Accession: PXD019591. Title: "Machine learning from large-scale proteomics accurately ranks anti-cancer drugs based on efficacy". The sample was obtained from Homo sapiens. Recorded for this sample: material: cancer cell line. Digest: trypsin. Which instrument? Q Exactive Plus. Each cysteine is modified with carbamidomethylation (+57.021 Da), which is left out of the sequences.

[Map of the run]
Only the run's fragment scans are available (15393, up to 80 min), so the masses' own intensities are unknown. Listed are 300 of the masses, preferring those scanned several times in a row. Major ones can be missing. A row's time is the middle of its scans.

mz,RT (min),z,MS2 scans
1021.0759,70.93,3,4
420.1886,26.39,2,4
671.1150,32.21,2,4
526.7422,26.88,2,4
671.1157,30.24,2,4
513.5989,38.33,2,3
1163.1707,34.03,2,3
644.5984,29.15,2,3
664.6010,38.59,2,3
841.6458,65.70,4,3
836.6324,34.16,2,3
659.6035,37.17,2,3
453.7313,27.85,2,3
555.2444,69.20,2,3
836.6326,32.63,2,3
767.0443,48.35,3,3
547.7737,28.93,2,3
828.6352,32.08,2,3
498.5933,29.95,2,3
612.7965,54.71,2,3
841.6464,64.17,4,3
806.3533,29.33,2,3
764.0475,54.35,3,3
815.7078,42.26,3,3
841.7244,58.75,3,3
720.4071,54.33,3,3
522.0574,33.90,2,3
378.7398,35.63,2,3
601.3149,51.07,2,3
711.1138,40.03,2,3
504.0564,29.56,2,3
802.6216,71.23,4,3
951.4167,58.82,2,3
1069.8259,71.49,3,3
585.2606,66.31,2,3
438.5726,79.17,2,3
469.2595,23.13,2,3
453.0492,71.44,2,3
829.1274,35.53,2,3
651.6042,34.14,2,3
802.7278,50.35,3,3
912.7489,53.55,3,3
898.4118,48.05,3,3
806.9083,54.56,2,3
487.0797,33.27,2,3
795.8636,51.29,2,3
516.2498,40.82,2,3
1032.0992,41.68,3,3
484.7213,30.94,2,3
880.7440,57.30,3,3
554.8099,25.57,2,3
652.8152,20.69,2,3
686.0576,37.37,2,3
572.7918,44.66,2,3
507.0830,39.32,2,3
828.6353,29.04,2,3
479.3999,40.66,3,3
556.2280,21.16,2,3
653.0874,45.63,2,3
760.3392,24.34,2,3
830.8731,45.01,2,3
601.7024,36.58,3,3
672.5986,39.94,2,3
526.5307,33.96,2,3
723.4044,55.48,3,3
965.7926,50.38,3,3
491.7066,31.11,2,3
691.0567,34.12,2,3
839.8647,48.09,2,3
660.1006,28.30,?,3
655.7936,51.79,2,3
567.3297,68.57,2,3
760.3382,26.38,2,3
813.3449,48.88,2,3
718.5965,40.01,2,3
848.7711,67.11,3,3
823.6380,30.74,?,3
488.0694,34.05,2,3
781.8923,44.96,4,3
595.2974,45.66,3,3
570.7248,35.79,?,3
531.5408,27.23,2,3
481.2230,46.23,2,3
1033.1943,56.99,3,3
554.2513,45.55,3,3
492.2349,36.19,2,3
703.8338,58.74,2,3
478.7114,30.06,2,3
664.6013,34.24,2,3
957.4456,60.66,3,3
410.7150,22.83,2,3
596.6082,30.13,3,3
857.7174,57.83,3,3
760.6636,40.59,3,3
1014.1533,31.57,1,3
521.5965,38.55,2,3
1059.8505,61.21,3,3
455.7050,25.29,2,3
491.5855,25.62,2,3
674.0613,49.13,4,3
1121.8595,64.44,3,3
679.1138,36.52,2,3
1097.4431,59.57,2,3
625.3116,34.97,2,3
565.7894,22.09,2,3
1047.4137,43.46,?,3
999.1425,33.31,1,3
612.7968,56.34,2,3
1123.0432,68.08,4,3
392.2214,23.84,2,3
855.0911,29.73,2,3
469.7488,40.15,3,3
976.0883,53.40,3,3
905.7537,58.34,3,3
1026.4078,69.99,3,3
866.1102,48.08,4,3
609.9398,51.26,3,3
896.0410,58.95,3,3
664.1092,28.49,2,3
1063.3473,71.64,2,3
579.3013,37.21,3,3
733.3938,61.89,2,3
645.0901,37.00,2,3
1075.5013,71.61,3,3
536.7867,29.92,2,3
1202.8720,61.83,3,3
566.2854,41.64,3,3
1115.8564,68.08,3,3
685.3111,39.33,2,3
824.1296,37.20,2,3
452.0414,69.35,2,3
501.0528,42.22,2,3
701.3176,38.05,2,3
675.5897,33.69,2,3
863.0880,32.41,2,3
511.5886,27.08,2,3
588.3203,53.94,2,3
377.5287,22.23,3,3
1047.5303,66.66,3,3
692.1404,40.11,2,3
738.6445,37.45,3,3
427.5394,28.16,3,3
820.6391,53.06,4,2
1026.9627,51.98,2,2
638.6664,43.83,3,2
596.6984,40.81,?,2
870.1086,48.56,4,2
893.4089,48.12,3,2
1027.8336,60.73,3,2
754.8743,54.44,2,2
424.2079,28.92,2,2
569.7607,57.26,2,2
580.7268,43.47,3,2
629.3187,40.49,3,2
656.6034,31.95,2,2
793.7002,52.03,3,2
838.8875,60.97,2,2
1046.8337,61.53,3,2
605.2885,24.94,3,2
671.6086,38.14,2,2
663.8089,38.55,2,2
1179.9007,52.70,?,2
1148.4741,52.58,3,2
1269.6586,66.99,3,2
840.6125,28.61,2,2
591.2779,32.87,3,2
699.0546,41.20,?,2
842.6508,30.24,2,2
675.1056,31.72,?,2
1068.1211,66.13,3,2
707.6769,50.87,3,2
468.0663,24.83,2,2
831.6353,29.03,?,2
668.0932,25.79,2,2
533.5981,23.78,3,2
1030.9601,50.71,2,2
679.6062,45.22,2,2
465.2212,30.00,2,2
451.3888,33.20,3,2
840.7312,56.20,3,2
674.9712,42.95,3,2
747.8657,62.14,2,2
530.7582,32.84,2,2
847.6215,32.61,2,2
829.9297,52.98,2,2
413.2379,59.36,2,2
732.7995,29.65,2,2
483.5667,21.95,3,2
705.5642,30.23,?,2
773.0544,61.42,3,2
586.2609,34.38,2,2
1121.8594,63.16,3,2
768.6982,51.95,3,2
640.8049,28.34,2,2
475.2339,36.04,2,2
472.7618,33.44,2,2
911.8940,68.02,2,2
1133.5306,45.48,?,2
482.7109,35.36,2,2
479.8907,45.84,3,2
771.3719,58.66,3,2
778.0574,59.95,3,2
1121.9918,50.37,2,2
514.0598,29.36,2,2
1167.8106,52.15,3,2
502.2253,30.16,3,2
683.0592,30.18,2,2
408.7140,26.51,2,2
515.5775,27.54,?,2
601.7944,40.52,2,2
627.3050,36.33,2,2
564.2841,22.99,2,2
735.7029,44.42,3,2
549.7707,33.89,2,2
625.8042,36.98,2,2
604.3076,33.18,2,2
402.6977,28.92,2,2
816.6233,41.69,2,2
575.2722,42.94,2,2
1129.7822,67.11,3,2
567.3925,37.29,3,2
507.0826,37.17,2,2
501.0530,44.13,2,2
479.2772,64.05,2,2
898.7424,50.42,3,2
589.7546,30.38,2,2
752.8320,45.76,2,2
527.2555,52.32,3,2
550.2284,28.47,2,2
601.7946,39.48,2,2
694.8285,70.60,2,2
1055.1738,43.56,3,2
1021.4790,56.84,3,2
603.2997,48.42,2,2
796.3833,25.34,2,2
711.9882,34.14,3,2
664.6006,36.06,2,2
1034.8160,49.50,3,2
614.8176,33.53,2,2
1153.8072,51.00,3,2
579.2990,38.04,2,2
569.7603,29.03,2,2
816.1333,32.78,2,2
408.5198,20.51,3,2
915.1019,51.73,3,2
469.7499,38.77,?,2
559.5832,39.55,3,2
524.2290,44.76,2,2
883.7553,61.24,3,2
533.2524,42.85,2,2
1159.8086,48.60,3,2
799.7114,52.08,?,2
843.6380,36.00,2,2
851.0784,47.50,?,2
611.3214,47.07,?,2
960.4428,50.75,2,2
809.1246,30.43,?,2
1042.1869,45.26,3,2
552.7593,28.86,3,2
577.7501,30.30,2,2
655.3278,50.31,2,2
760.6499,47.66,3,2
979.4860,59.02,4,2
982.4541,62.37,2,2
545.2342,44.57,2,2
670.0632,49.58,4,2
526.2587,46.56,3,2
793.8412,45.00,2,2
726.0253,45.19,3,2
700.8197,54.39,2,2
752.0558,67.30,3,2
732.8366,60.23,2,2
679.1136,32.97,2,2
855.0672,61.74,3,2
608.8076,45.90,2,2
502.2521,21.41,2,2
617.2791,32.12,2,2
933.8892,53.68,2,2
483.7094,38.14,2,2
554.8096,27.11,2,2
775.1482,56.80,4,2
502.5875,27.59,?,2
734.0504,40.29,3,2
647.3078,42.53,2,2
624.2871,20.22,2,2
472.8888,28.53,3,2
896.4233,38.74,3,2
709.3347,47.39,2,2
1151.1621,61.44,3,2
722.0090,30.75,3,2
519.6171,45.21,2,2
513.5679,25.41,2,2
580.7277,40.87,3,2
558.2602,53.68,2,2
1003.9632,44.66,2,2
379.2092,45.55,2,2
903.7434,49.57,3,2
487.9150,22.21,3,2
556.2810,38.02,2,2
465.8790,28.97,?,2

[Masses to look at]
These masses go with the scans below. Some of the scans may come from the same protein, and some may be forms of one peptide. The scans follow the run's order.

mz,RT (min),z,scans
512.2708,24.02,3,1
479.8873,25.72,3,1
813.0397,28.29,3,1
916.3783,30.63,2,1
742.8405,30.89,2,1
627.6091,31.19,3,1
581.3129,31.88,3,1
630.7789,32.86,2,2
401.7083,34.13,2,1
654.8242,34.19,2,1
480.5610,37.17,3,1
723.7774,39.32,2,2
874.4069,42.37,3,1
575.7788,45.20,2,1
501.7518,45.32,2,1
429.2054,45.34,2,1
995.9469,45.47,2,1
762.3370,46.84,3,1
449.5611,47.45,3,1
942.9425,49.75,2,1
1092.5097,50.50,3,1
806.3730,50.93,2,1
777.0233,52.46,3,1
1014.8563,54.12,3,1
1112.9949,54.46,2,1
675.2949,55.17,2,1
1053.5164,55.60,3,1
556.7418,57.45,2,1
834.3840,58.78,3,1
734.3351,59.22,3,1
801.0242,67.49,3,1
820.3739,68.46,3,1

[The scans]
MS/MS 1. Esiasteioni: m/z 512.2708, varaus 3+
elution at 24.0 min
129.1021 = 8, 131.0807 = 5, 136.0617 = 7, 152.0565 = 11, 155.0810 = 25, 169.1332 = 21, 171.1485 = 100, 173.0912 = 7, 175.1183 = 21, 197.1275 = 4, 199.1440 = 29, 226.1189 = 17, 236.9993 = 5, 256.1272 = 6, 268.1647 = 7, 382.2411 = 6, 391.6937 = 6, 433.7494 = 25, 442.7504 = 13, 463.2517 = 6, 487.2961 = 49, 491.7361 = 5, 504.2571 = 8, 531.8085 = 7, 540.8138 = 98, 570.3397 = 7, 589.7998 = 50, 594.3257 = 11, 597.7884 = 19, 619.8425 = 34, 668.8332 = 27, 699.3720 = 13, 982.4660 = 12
ID: VVSAPVGKET(+79.97)PSKR 0.99
Ion assignments: 171.1485 -> a2, 540.8138 -> y10-H3PO4++, 589.7998 -> y10++, 487.2961 -> y4, 619.8425 -> y12-H3PO4++, 199.1440 -> b2, 668.8332 -> y12++, 175.1183 -> y1, 169.1332 -> internal-PV-CO, 699.3720 -> y6-H3PO4, 442.7504 -> y8-H3PO4++, 982.4660 -> y8, 570.3397 -> y5-H3PO4, 268.1647 -> b3-H2O, 256.1272 -> internal-SAP, 382.2411 -> internal-PVGK, 491.7361 -> y8++, 197.1275 -> internal-PV

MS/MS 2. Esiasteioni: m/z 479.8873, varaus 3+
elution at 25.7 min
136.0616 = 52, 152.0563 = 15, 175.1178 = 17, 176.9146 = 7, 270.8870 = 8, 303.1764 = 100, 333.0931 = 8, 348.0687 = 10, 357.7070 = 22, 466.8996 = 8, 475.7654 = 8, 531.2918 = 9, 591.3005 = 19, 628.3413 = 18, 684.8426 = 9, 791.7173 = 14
ID: ASSSGPRS(+79.97)PLDQR 0.75; or ASSS(+79.97)GPRSPLDQR 0.15; or ASS(+79.97)SGPRSPLDQR 0.10
Ion assignments, taking the likeliest candidate: 303.1764 -> y2, 591.3005 -> y11-H3PO4++, 628.3413 -> y5, 175.1178 -> y1, 531.2918 -> y4, 475.7654 -> y8-H3PO4++

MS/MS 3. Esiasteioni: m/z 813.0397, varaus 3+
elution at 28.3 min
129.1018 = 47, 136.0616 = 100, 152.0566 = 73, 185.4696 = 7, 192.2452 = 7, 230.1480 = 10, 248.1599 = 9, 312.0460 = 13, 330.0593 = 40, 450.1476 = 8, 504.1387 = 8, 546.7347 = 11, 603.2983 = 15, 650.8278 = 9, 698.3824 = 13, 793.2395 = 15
ID: TKPTQAAGPSS(+79.97)PQKPPT(+79.97)PEETK 0.30; or TKPTQAAGPS(+79.97)S(+79.97)PQKPPTPEETK 0.20; or TKPTQAAGPS(+79.97)SPQKPPT(+79.97)PEETK 0.10
Ion assignments, taking the likeliest candidate: 129.1018 -> y1-H2O, 603.2983 -> y5, 698.3824 -> b7, 230.1480 -> b2, 248.1599 -> y2

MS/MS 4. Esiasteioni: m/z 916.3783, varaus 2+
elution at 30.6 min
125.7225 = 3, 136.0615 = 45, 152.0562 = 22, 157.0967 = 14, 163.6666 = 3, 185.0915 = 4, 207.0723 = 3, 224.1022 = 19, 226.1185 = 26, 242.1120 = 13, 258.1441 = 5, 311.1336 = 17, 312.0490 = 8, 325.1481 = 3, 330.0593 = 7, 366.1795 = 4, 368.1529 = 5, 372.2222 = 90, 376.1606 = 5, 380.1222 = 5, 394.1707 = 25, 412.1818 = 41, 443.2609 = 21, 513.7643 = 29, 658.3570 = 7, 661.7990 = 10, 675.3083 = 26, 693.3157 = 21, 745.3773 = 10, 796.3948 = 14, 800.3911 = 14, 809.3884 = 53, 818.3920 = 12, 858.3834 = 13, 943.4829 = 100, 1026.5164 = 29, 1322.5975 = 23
ID: SPGS(+79.97)TPTT(+79.97)PTSSQAPQK 0.65; or SPGST(+79.97)PTT(+79.97)PTSSQAPQK 0.30; or S(+79.97)PGSTPTT(+79.97)PTSSQAPQK 0.05
Ion assignments, taking the likeliest candidate: 943.4829 -> y9, 372.2222 -> y3, 412.1818 -> b5-H3PO4, 1026.5164 -> y10-H3PO4, 513.7643 -> y10-H3PO4++, 226.1185 -> internal-PQ, 1322.5975 -> y12, 443.2609 -> y4, 224.1022 -> b3-H2O, 311.1336 -> b4-H3PO4, 157.0967 -> a2, 242.1120 -> b3, 661.7990 -> y12++, 745.3773 -> y7, 658.3570 -> y6, 380.1222 -> internal-PTT(+79.97), 258.1441 -> y2-NH3, 185.0915 -> b2

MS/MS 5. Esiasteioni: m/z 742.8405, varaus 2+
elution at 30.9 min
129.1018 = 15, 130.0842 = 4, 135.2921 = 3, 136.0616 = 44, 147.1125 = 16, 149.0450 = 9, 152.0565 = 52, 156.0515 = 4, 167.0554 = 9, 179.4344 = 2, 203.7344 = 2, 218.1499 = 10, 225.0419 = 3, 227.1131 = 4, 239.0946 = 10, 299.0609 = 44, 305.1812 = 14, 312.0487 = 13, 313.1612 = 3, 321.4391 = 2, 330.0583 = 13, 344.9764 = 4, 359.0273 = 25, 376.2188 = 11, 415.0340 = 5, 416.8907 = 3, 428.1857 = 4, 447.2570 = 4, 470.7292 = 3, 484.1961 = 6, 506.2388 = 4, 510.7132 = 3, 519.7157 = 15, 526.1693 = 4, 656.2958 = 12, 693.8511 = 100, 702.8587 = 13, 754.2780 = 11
ID: SRS(+79.97)DIDVNAAASAK 0.55; or S(+79.97)RSDIDVNAAASAK 0.45
Ion assignments, taking the likeliest candidate: 693.8511 -> precursor-H3PO4++, 147.1125 -> y1, 519.7157 -> b9++, 129.1018 -> y1-H2O, 305.1812 -> y3, 656.2958 -> b6-H3PO4, 376.2188 -> y4, 754.2780 -> b6, 218.1499 -> y2, 484.1961 -> b8++, 447.2570 -> y5, 526.1693 -> b4, 428.1857 -> b4-H3PO4, 130.0842 -> y1-NH3, 227.1131 -> b2-NH3, 470.7292 -> b9-H3PO4++, 510.7132 -> b9-H2O++, 313.1612 -> b3-H3PO4

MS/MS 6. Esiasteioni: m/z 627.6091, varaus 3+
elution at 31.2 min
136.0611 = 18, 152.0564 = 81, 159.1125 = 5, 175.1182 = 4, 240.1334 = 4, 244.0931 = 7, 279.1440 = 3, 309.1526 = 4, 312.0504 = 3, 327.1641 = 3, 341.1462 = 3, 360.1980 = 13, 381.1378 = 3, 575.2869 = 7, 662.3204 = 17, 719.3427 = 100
ID: GDAASS(+79.97)PAPAASVGSSQGGAR 0.55; or GDAASSPAPAAS(+79.97)VGSSQGGAR 0.20; or GDAAS(+79.97)SPAPAASVGSSQGGAR 0.15
Ion assignments, taking the likeliest candidate: 719.3427 -> y8, 662.3204 -> y7, 360.1980 -> y4, 575.2869 -> y6, 244.0931 -> b3, 175.1182 -> y1, 240.1334 -> internal-APA, 327.1641 -> internal-PAAS, 279.1440 -> y6-H2O++

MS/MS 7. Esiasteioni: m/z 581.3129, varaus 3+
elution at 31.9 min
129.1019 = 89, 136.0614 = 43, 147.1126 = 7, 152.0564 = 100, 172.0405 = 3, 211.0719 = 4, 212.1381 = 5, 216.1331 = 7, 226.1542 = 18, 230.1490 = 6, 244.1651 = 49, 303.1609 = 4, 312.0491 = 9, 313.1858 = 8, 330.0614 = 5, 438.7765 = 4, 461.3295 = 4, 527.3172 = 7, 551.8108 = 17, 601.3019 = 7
ID: KTPSKPPAQLS(+79.97)PSVPK 0.85
Ion assignments: 129.1019 -> y1-H2O, 244.1651 -> y2, 226.1542 -> y2-H2O, 551.8108 -> y11-H3PO4++, 313.1858 -> internal-PSK, 527.3172 -> y5, 147.1126 -> y1, 230.1490 -> b2, 212.1381 -> b2-H2O

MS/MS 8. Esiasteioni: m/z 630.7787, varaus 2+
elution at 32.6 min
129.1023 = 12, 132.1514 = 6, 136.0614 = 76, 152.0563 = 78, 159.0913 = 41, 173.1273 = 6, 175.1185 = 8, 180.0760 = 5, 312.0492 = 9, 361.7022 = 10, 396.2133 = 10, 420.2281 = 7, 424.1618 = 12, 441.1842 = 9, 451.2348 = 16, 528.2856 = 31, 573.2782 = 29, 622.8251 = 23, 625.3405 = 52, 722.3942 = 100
ID: WGQS(+79.97)PPPQQR 0.99
Ion assignments: 722.3942 -> y6, 625.3405 -> y5, 159.0913 -> immonium W, 528.2856 -> y4, 361.7022 -> y6++, 396.2133 -> y7-H3PO4++, 441.1842 -> b4-H3PO4, 175.1185 -> y1

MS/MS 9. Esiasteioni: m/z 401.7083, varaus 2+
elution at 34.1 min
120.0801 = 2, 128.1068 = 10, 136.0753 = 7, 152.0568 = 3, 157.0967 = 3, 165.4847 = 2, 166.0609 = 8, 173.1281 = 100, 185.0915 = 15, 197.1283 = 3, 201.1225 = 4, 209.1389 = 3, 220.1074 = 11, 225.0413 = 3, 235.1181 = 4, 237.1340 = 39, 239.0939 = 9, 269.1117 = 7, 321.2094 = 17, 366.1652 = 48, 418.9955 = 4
ID: unidentified

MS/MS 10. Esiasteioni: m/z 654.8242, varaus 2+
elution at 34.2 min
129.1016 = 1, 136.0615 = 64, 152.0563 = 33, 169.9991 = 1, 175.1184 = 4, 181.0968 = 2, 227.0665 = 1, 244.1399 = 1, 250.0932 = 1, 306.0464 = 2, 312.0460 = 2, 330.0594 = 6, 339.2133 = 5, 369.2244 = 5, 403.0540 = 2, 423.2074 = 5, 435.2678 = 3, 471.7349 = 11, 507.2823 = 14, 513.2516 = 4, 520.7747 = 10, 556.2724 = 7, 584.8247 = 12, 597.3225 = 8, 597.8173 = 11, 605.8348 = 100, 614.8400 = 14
ID: KKIS(+79.97)ASTSHNR 0.20; or KKISAS(+79.97)TSHNR 0.05
Ion assignments, taking the likeliest candidate: 605.8348 -> precursor-H3PO4++, 175.1184 -> y1, 513.2516 -> y4

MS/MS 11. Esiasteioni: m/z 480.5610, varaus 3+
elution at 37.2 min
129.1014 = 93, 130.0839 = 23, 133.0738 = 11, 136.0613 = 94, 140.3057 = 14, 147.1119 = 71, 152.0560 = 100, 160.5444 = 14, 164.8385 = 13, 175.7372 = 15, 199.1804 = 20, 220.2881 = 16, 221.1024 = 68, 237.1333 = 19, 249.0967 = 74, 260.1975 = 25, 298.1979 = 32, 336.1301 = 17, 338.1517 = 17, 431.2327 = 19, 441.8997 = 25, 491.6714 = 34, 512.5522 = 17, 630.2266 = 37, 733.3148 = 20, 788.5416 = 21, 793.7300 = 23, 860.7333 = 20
ID: (-17.03)-QHSS(+79.97)QDVHVVLK 0.90; or (-17.03)-QHS(+79.97)SQDVHVVLK 0.10
Ion assignments, taking the likeliest candidate: 129.1014 -> y1-H2O, 249.0967 -> b2, 147.1119 -> y1, 221.1024 -> a2, 491.6714 -> b8++, 298.1979 -> y5++, 260.1975 -> y2, 130.0839 -> y1-NH3, 336.1301 -> b3

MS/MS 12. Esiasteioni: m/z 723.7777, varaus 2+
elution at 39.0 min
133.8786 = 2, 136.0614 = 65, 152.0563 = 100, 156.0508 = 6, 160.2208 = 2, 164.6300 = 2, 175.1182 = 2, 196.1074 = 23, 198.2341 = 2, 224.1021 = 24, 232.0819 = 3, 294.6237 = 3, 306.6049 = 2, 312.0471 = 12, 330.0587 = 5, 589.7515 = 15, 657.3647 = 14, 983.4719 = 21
ID: TS(+79.97)PPCS(+79.97)PANLSR 0.75; or T(+79.97)SPPCS(+79.97)PANLSR 0.15
Ion assignments, taking the likeliest candidate: 983.4719 -> y9-H3PO4, 589.7515 -> y10++, 657.3647 -> y6, 175.1182 -> y1

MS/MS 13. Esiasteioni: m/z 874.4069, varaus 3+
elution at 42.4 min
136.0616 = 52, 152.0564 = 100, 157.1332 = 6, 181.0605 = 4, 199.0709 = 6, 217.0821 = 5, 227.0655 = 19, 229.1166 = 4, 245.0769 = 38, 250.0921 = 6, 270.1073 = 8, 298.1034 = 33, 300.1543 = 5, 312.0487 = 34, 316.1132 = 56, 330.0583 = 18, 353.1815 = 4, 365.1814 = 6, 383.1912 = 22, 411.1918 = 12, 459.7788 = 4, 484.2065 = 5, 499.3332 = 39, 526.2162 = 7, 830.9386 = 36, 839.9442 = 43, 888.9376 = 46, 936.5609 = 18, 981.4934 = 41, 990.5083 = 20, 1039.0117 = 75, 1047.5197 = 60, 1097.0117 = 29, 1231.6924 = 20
ID: EDALDDSVSSSSVHASPLASS(+79.97)PVRK 0.75; or EDALDDSVSSSSVHASPLAS(+79.97)SPVRK 0.15
Ion assignments, taking the likeliest candidate: 316.1132 -> b3, 888.9376 -> y17++, 839.9442 -> y17-H3PO4++, 499.3332 -> y4, 245.0769 -> b2, 298.1034 -> b3-H2O, 1097.0117 -> y21++, 990.5083 -> y20-H3PO4++, 1231.6924 -> y12-H3PO4, 227.0655 -> b2-H2O, 936.5609 -> y9-H3PO4, 411.1918 -> b4-H2O, 526.2162 -> b5-H2O, 300.1543 -> internal-DAL, 217.0821 -> a2, 229.1166 -> internal-LD

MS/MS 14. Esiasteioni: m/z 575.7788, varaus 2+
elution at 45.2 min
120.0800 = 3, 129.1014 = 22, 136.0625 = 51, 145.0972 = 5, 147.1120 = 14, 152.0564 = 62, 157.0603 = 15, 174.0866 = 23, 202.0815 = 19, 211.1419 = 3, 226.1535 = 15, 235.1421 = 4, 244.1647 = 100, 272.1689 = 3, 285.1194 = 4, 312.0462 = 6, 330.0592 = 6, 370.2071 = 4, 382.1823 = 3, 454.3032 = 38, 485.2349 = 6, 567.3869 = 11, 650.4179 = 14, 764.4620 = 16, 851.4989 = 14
ID: NSSNT(+79.97)LPIPK 0.95; or NSS(+79.97)NTLPIPK 0.05
Ion assignments, taking the likeliest candidate: 244.1647 -> y2, 454.3032 -> y4, 174.0866 -> a2, 129.1014 -> y1-H2O, 202.0815 -> b2, 764.4620 -> y7-H3PO4, 226.1535 -> y2-H2O, 650.4179 -> y6-H3PO4, 147.1120 -> y1, 851.4989 -> y8-H3PO4, 567.3869 -> y5, 211.1419 -> internal-LP

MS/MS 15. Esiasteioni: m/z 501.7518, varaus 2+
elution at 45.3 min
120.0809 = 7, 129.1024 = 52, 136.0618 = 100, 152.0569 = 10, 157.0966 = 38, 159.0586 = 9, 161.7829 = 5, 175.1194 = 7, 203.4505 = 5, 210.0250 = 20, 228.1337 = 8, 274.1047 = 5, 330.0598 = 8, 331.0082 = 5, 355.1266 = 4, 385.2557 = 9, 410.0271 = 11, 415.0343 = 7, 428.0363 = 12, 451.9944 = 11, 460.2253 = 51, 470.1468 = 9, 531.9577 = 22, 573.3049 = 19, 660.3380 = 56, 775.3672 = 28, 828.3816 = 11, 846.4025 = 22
ID: (+43.01)-IADSIGNNR 0.90
Ion assignments: 660.3380 -> y6, 129.1024 -> a1, 460.2253 -> y4, 157.0966 -> b1, 775.3672 -> y7, 846.4025 -> y8, 573.3049 -> y5, 828.3816 -> b8, 228.1337 -> b2, 175.1194 -> y1, 274.1047 -> internal-ADS

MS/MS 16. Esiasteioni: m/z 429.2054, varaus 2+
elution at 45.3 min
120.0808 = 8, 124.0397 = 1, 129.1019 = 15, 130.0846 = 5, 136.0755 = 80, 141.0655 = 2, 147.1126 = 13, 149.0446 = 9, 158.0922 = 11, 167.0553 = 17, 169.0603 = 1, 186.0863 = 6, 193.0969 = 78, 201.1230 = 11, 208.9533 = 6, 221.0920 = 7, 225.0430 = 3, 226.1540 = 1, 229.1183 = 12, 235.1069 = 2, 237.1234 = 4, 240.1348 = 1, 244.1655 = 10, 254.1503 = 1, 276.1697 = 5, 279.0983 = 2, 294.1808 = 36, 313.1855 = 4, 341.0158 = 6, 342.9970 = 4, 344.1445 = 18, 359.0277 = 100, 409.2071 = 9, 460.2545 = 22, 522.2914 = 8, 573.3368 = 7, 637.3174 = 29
ID: DLYGDFK 0.30
Ion assignments: 136.0755 -> immonium Y, 294.1808 -> y2, 129.1019 -> y1-H2O, 147.1126 -> y1, 229.1183 -> b2, 201.1230 -> a2, 409.2071 -> y3, 120.0808 -> immonium F, 130.0846 -> y1-NH3, 276.1697 -> y2-H2O

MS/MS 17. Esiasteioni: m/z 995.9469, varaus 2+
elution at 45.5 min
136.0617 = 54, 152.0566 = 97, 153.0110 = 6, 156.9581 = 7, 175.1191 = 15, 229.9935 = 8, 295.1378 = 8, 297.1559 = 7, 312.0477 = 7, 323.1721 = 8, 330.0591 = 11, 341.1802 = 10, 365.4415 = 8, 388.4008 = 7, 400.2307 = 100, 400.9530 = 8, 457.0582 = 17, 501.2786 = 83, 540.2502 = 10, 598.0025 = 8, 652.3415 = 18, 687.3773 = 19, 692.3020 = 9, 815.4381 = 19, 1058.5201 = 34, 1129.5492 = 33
ID: (-17.03)-QGSITS(+79.97)PQANEQSVTPQR 0.60; or (-17.03)-QGSIT(+79.97)SPQANEQSVTPQR 0.25
Ion assignments, taking the likeliest candidate: 400.2307 -> y3, 501.2786 -> y4, 1058.5201 -> y9, 815.4381 -> y7, 687.3773 -> y6, 175.1191 -> y1, 297.1559 -> internal-PQA

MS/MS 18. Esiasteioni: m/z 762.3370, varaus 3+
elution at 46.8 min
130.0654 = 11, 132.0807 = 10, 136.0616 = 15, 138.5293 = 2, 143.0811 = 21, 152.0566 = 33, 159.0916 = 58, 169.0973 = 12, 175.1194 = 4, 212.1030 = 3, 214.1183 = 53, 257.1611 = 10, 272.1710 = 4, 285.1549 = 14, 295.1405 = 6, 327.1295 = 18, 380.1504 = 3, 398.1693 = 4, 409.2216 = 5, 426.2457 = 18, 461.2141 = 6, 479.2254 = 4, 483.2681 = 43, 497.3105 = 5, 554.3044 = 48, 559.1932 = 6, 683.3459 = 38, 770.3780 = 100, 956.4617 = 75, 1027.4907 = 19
ID: AAAAPGAS(+79.97)PSPGGDAAWSEAGPGPR 0.55; or AAAAPGASPS(+79.97)PGGDAAWSEAGPGPR 0.40
Ion assignments, taking the likeliest candidate: 770.3780 -> y8, 956.4617 -> y9, 159.0916 -> immonium W, 214.1183 -> b3, 554.3044 -> y6, 483.2681 -> y5, 683.3459 -> y7, 143.0811 -> b2, 1027.4907 -> y10, 426.2457 -> y4, 327.1295 -> internal-PGGD, 285.1549 -> b4, 169.0973 -> internal-AP, 257.1611 -> a4, 409.2216 -> y4-NH3, 398.1693 -> internal-PGGDA, 272.1710 -> y2, 175.1194 -> y1, 212.1030 -> internal-PGG

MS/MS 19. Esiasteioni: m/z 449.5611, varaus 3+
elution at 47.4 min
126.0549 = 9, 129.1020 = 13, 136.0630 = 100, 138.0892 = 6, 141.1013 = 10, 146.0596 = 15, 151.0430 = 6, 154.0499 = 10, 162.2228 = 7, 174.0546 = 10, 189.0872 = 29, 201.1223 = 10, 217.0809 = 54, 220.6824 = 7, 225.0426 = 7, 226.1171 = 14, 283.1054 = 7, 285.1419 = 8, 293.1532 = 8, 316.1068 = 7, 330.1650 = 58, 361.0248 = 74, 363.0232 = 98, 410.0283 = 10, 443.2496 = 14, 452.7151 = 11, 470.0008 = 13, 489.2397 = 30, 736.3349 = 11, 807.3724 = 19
ID: no confident match

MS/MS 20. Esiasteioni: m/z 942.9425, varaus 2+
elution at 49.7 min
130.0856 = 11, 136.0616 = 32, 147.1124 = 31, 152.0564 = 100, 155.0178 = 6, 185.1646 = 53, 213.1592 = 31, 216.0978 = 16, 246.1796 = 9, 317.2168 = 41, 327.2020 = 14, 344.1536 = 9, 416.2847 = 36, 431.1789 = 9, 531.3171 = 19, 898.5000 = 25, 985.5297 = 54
ID: LVNTQDMSAS(+79.97)QVDVAVK 0.95; or LVNTQDMS(+79.97)ASQVDVAVK 0.05
Ion assignments, taking the likeliest candidate: 985.5297 -> y10-H3PO4, 185.1646 -> a2, 317.2168 -> y3, 416.2847 -> y4, 213.1592 -> b2, 147.1124 -> y1, 898.5000 -> y9-H3PO4, 531.3171 -> y5, 216.0978 -> internal-NT, 327.2020 -> b3, 130.0856 -> y1-NH3, 344.1536 -> internal-NTQ, 246.1796 -> y2

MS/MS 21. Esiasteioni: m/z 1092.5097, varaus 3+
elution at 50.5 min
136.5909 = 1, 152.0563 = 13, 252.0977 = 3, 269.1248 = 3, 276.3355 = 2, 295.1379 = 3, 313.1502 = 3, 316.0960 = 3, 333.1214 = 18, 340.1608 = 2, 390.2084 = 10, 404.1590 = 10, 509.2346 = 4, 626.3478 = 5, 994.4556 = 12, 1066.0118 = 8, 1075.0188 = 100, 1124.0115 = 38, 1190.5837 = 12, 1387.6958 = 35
ID: M(+15.99)GQAPSQSLLPPAQDQPRS(+79.97)PVPSAFSDQSR 0.60
Ion assignments: 1075.0188 -> y20-H3PO4++, 1124.0115 -> y20++, 1387.6958 -> y26-H3PO4++, 333.1214 -> b3, 1190.5837 -> y11, 994.4556 -> y9, 390.2084 -> y3, 404.1590 -> b4, 626.3478 -> internal-PSQSLL, 509.2346 -> internal-PPAQD, 295.1379 -> internal-PSQ-H2O, 313.1502 -> internal-PSQ, 269.1248 -> b3-CH4SO, 316.0960 -> b3-NH3, 340.1608 -> b4-CH4SO

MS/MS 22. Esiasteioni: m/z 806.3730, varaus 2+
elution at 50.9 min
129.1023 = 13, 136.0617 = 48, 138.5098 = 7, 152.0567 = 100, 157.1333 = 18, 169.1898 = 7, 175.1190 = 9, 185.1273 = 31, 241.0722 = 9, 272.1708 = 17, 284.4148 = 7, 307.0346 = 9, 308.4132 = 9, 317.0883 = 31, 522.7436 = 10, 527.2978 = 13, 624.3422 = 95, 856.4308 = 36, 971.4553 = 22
ID: ALSTGLDYS(+79.97)PPSAPR 0.99
Ion assignments: 624.3422 -> y6, 856.4308 -> y8-H3PO4, 185.1273 -> b2, 971.4553 -> y9-H3PO4, 157.1333 -> a2, 272.1708 -> y2, 527.2978 -> y5, 175.1190 -> y1

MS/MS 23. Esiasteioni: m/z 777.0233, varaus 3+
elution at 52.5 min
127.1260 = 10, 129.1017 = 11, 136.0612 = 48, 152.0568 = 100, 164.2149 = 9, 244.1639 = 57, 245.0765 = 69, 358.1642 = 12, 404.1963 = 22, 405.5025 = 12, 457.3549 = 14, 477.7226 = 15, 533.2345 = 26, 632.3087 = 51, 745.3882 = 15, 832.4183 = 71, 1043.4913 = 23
ID: VAAS(+79.97)PKS(+79.97)PTAALNESLVECPK 0.70; or VAAS(+79.97)PKSPT(+79.97)AALNESLVECPK 0.10; or VAASPKS(+79.97)PT(+79.97)AALNESLVECPK 0.05
Ion assignments, taking the likeliest candidate: 832.4183 -> y7, 244.1639 -> y2, 632.3087 -> y5, 533.2345 -> y4, 1043.4913 -> b11-H3PO4, 404.1963 -> y3, 745.3882 -> y6, 129.1017 -> y1-H2O

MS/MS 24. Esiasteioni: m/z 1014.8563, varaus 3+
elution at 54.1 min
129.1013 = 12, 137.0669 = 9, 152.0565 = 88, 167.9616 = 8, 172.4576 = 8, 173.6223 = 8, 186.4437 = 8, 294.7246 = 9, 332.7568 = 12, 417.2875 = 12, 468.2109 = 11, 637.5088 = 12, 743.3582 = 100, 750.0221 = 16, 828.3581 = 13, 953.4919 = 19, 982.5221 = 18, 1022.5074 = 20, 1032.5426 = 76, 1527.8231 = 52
ID: (-17.03)-QAPAPTVIRDPPSITPAVKS(+79.97)PLPGPSEEK 0.55
Ion assignments: 743.3582 -> y7, 1032.5426 -> b10, 1527.8231 -> b15, 1022.5074 -> y10-H3PO4, 953.4919 -> y9, 129.1013 -> y1-H2O, 468.2109 -> internal-PGPSE

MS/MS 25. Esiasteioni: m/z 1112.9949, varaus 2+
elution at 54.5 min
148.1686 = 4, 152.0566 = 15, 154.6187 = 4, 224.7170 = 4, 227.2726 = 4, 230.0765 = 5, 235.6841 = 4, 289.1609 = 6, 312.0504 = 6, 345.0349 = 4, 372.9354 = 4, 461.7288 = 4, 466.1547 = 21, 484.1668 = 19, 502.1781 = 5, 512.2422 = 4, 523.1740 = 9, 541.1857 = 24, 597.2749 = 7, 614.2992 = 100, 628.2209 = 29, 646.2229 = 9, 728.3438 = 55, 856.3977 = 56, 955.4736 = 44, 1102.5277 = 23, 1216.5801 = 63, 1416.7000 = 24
ID: (-17.03)-QDSSTGSYSINFVQNPNNNR 0.99
Ion assignments: 614.2992 -> y5, 1216.5801 -> y10, 856.3977 -> y7, 728.3438 -> y6, 955.4736 -> y8, 628.2209 -> b7-H2O, 1416.7000 -> y12, 541.1857 -> b6-H2O, 1102.5277 -> y9, 484.1668 -> b5-H2O, 646.2229 -> b7, 597.2749 -> y5-NH3, 289.1609 -> y2, 502.1781 -> b5

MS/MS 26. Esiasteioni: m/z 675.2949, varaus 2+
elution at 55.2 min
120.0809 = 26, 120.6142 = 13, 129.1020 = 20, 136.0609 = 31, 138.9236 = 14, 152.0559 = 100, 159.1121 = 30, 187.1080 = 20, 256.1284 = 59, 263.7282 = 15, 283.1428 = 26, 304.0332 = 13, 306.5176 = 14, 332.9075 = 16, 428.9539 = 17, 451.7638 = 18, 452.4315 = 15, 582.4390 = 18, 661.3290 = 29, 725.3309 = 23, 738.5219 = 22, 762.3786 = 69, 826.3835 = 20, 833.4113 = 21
ID: SVS(+79.97)VATGLNM(+15.99)M(+15.99)K 0.85; or S(+79.97)VSVATGLNM(+15.99)M(+15.99)K 0.05
Ion assignments, taking the likeliest candidate: 762.3786 -> y7-CH4SO, 256.1284 -> b3-H3PO4, 159.1121 -> a2, 661.3290 -> y6-CH4SO, 725.3309 -> y6, 129.1020 -> y1-H2O, 187.1080 -> b2, 826.3835 -> y7

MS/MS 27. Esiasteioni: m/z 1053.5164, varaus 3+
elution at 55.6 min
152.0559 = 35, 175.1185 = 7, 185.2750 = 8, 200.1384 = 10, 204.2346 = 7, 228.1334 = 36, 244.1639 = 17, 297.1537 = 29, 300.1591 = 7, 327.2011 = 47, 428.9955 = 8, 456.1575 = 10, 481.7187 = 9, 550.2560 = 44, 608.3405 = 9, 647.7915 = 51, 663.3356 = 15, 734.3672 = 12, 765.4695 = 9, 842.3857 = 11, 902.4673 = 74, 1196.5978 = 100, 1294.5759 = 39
ID: NLVPTTPGESTAPAQVSTLPQS(+79.97)PAALSSSNR 0.90
Ion assignments: 1196.5978 -> y12-H3PO4, 902.4673 -> y9, 647.7915 -> y12++, 327.2011 -> b3, 550.2560 -> y5, 1294.5759 -> y12, 228.1334 -> b2, 297.1537 -> internal-PAQ, 663.3356 -> y6, 200.1384 -> a2, 608.3405 -> b6-H2O, 175.1185 -> y1

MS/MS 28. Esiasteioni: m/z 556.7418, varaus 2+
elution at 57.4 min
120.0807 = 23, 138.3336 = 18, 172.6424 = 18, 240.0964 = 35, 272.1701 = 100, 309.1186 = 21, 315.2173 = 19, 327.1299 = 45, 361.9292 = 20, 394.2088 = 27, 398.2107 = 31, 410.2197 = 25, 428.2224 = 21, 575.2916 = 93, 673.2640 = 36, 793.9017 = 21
ID: (-17.03)-QQSLFSS(+79.97)PR 0.90; or (-17.03)-QQSLFS(+79.97)SPR 0.10
Ion assignments, taking the likeliest candidate: 272.1701 -> y2, 575.2916 -> y5-H3PO4, 327.1299 -> b3, 673.2640 -> y5, 240.0964 -> b2, 120.0807 -> immonium F, 309.1186 -> b3-H2O, 428.2224 -> y4-H3PO4

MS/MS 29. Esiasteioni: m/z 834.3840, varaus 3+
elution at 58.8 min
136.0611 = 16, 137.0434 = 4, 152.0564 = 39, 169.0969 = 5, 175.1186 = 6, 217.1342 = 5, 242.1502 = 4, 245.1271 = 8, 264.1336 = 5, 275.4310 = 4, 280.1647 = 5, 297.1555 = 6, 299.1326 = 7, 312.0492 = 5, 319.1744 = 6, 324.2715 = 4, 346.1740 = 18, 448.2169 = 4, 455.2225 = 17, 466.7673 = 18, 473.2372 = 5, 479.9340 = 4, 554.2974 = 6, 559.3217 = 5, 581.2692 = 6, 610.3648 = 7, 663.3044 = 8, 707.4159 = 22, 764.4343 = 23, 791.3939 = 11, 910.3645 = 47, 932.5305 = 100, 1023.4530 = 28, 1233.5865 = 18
ID: GVSASAVPFTPSS(+79.97)PLLSCSQEGSR 0.40; or GVSASAVPFT(+79.97)PSSPLLSCSQEGSR 0.35; or GVSASAVPFTPS(+79.97)SPLLSCSQEGSR 0.10
Ion assignments, taking the likeliest candidate: 910.3645 -> y8, 1023.4530 -> y9, 1233.5865 -> y11, 346.1740 -> internal-PFT, 455.2225 -> b6-H2O, 245.1271 -> y2-NH3, 663.3044 -> y6, 175.1186 -> y1, 297.1555 -> b4-H2O, 554.2974 -> b7-H2O, 319.1744 -> y3, 473.2372 -> b6, 448.2169 -> y4

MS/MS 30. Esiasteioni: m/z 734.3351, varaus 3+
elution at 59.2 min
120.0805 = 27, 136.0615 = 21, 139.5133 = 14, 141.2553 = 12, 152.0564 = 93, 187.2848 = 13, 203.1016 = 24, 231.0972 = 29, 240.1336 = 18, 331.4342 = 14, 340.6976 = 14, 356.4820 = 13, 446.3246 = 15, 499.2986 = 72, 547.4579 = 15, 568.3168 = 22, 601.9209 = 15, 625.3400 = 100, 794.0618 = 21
ID: TEFSPAAFEQEQLGS(+79.97)PQVR 0.60
Ion assignments: 625.3400 -> y6-H3PO4, 499.2986 -> y4, 231.0972 -> b2, 120.0805 -> immonium F, 203.1016 -> a2, 568.3168 -> y5-H3PO4, 240.1336 -> internal-PAA

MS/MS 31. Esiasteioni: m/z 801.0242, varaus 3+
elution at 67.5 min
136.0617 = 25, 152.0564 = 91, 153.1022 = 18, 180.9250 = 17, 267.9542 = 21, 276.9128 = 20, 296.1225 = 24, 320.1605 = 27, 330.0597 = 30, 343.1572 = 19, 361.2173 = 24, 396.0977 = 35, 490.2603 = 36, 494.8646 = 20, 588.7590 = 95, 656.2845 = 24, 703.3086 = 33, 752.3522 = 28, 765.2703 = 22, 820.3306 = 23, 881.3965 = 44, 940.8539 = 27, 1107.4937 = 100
ID: LQTTDNLLPMS(+79.97)PEEFDEVSR 0.90
Ion assignments: 1107.4937 -> y9, 588.7590 -> y10-H3PO4++, 881.3965 -> y7, 490.2603 -> y4, 396.0977 -> internal-PMS(+79.97), 752.3522 -> y6, 656.2845 -> b6-NH3, 361.2173 -> y3, 343.1572 -> internal-DNL

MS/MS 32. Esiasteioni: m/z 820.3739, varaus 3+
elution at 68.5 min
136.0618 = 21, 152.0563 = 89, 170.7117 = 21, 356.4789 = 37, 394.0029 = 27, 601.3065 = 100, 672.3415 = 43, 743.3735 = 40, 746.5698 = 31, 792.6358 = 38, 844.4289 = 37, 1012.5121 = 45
ID: AYTS(+79.97)PLIDMFNNPATAAPNSQR 0.45; or AY(+79.97)TSPLIDMFNNPATAAPNSQR 0.10; or AYT(+79.97)SPLIDMFNNPATAAPNSQR 0.05
Ion assignments, taking the likeliest candidate: 601.3065 -> y5, 1012.5121 -> y10, 672.3415 -> y6, 743.3735 -> y7, 844.4289 -> y8

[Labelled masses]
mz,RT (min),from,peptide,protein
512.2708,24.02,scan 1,VVSAPVGKET(+79.97)PSKR,ORC2
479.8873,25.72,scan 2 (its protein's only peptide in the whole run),ASSSGPRS(+79.97)PLDQR (site uncertain),CHD1 (rests on one peptide)
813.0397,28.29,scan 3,TKPTQAAGPSS(+79.97)PQKPPT(+79.97)PEETK (only a guess),"XRCC1, if the peptide is right"
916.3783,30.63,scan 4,SPGS(+79.97)TPTT(+79.97)PTSSQAPQK (site uncertain),NUP214
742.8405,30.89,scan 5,SRS(+79.97)DIDVNAAASAK (site uncertain),CLASP1
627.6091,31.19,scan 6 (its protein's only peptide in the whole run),GDAASS(+79.97)PAPAASVGSSQGGAR (site uncertain),CHTF18 (rests on one peptide)
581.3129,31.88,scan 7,KTPSKPPAQLS(+79.97)PSVPK,XRCC1
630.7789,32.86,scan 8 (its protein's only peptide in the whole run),WGQS(+79.97)PPPQQR,PPRC1 (rests on one peptide)
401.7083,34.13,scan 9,not assigned,-
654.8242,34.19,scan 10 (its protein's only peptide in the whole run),KKIS(+79.97)ASTSHNR (only a guess),"ASPM, if the peptide is right (rests on one peptide)"
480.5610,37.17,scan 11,(-17.03)-QHSS(+79.97)QDVHVVLK (site uncertain),NSFL1C
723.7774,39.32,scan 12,TS(+79.97)PPCS(+79.97)PANLSR (site uncertain),PCYT1A
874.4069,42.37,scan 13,EDALDDSVSSSSVHASPLASS(+79.97)PVRK (site uncertain),RANBP2 (or a close relative)
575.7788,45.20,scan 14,NSSNT(+79.97)LPIPK (site uncertain),COL17A1
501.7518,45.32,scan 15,(+43.01)-IADSIGNNR,NEDD1
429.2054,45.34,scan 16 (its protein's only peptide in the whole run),DLYGDFK (only a guess),"GPM6A, if the peptide is right (rests on one peptide)"
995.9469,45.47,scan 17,(-17.03)-QGSITS(+79.97)PQANEQSVTPQR (site uncertain),SRRM2
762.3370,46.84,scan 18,AAAAPGAS(+79.97)PSPGGDAAWSEAGPGPR (site uncertain),MSH6
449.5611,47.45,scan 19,not assigned,-
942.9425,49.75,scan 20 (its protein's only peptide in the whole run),LVNTQDMSAS(+79.97)QVDVAVK (site uncertain),PMS2 (rests on one peptide)
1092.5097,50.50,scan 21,M(+15.99)GQAPSQSLLPPAQDQPRS(+79.97)PVPSAFSDQSR (uncertain),"SRRM2, if the peptide is right"
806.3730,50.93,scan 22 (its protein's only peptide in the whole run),ALSTGLDYS(+79.97)PPSAPR,ATXN1 (rests on one peptide)
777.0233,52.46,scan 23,VAAS(+79.97)PKS(+79.97)PTAALNESLVECPK (site uncertain),CEP55
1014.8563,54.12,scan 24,(-17.03)-QAPAPTVIRDPPSITPAVKS(+79.97)PLPGPSEEK (uncertain),"CHAF1B, if the peptide is right"
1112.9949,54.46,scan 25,(-17.03)-QDSSTGSYSINFVQNPNNNR,TTC1
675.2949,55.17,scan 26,SVS(+79.97)VATGLNM(+15.99)M(+15.99)K (site uncertain),BAIAP2L1
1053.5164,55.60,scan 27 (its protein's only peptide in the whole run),NLVPTTPGESTAPAQVSTLPQS(+79.97)PAALSSSNR,ZC3HAV1 (rests on one peptide)
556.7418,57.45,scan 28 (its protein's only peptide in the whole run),(-17.03)-QQSLFSS(+79.97)PR (site uncertain),KIF24 (rests on one peptide)
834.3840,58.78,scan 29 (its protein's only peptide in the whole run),GVSASAVPFTPSS(+79.97)PLLSCSQEGSR (site uncertain),GIT1 (rests on one peptide)
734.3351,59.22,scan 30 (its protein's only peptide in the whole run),TEFSPAAFEQEQLGS(+79.97)PQVR (uncertain),"MAML1, if the peptide is right (rests on one peptide)"
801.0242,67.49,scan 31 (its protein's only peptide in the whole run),LQTTDNLLPMS(+79.97)PEEFDEVSR,STAT1 (rests on one peptide)
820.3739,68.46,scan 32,AYTS(+79.97)PLIDMFNNPATAAPNSQR (only a guess),"BAIAP2L1, if the peptide is right"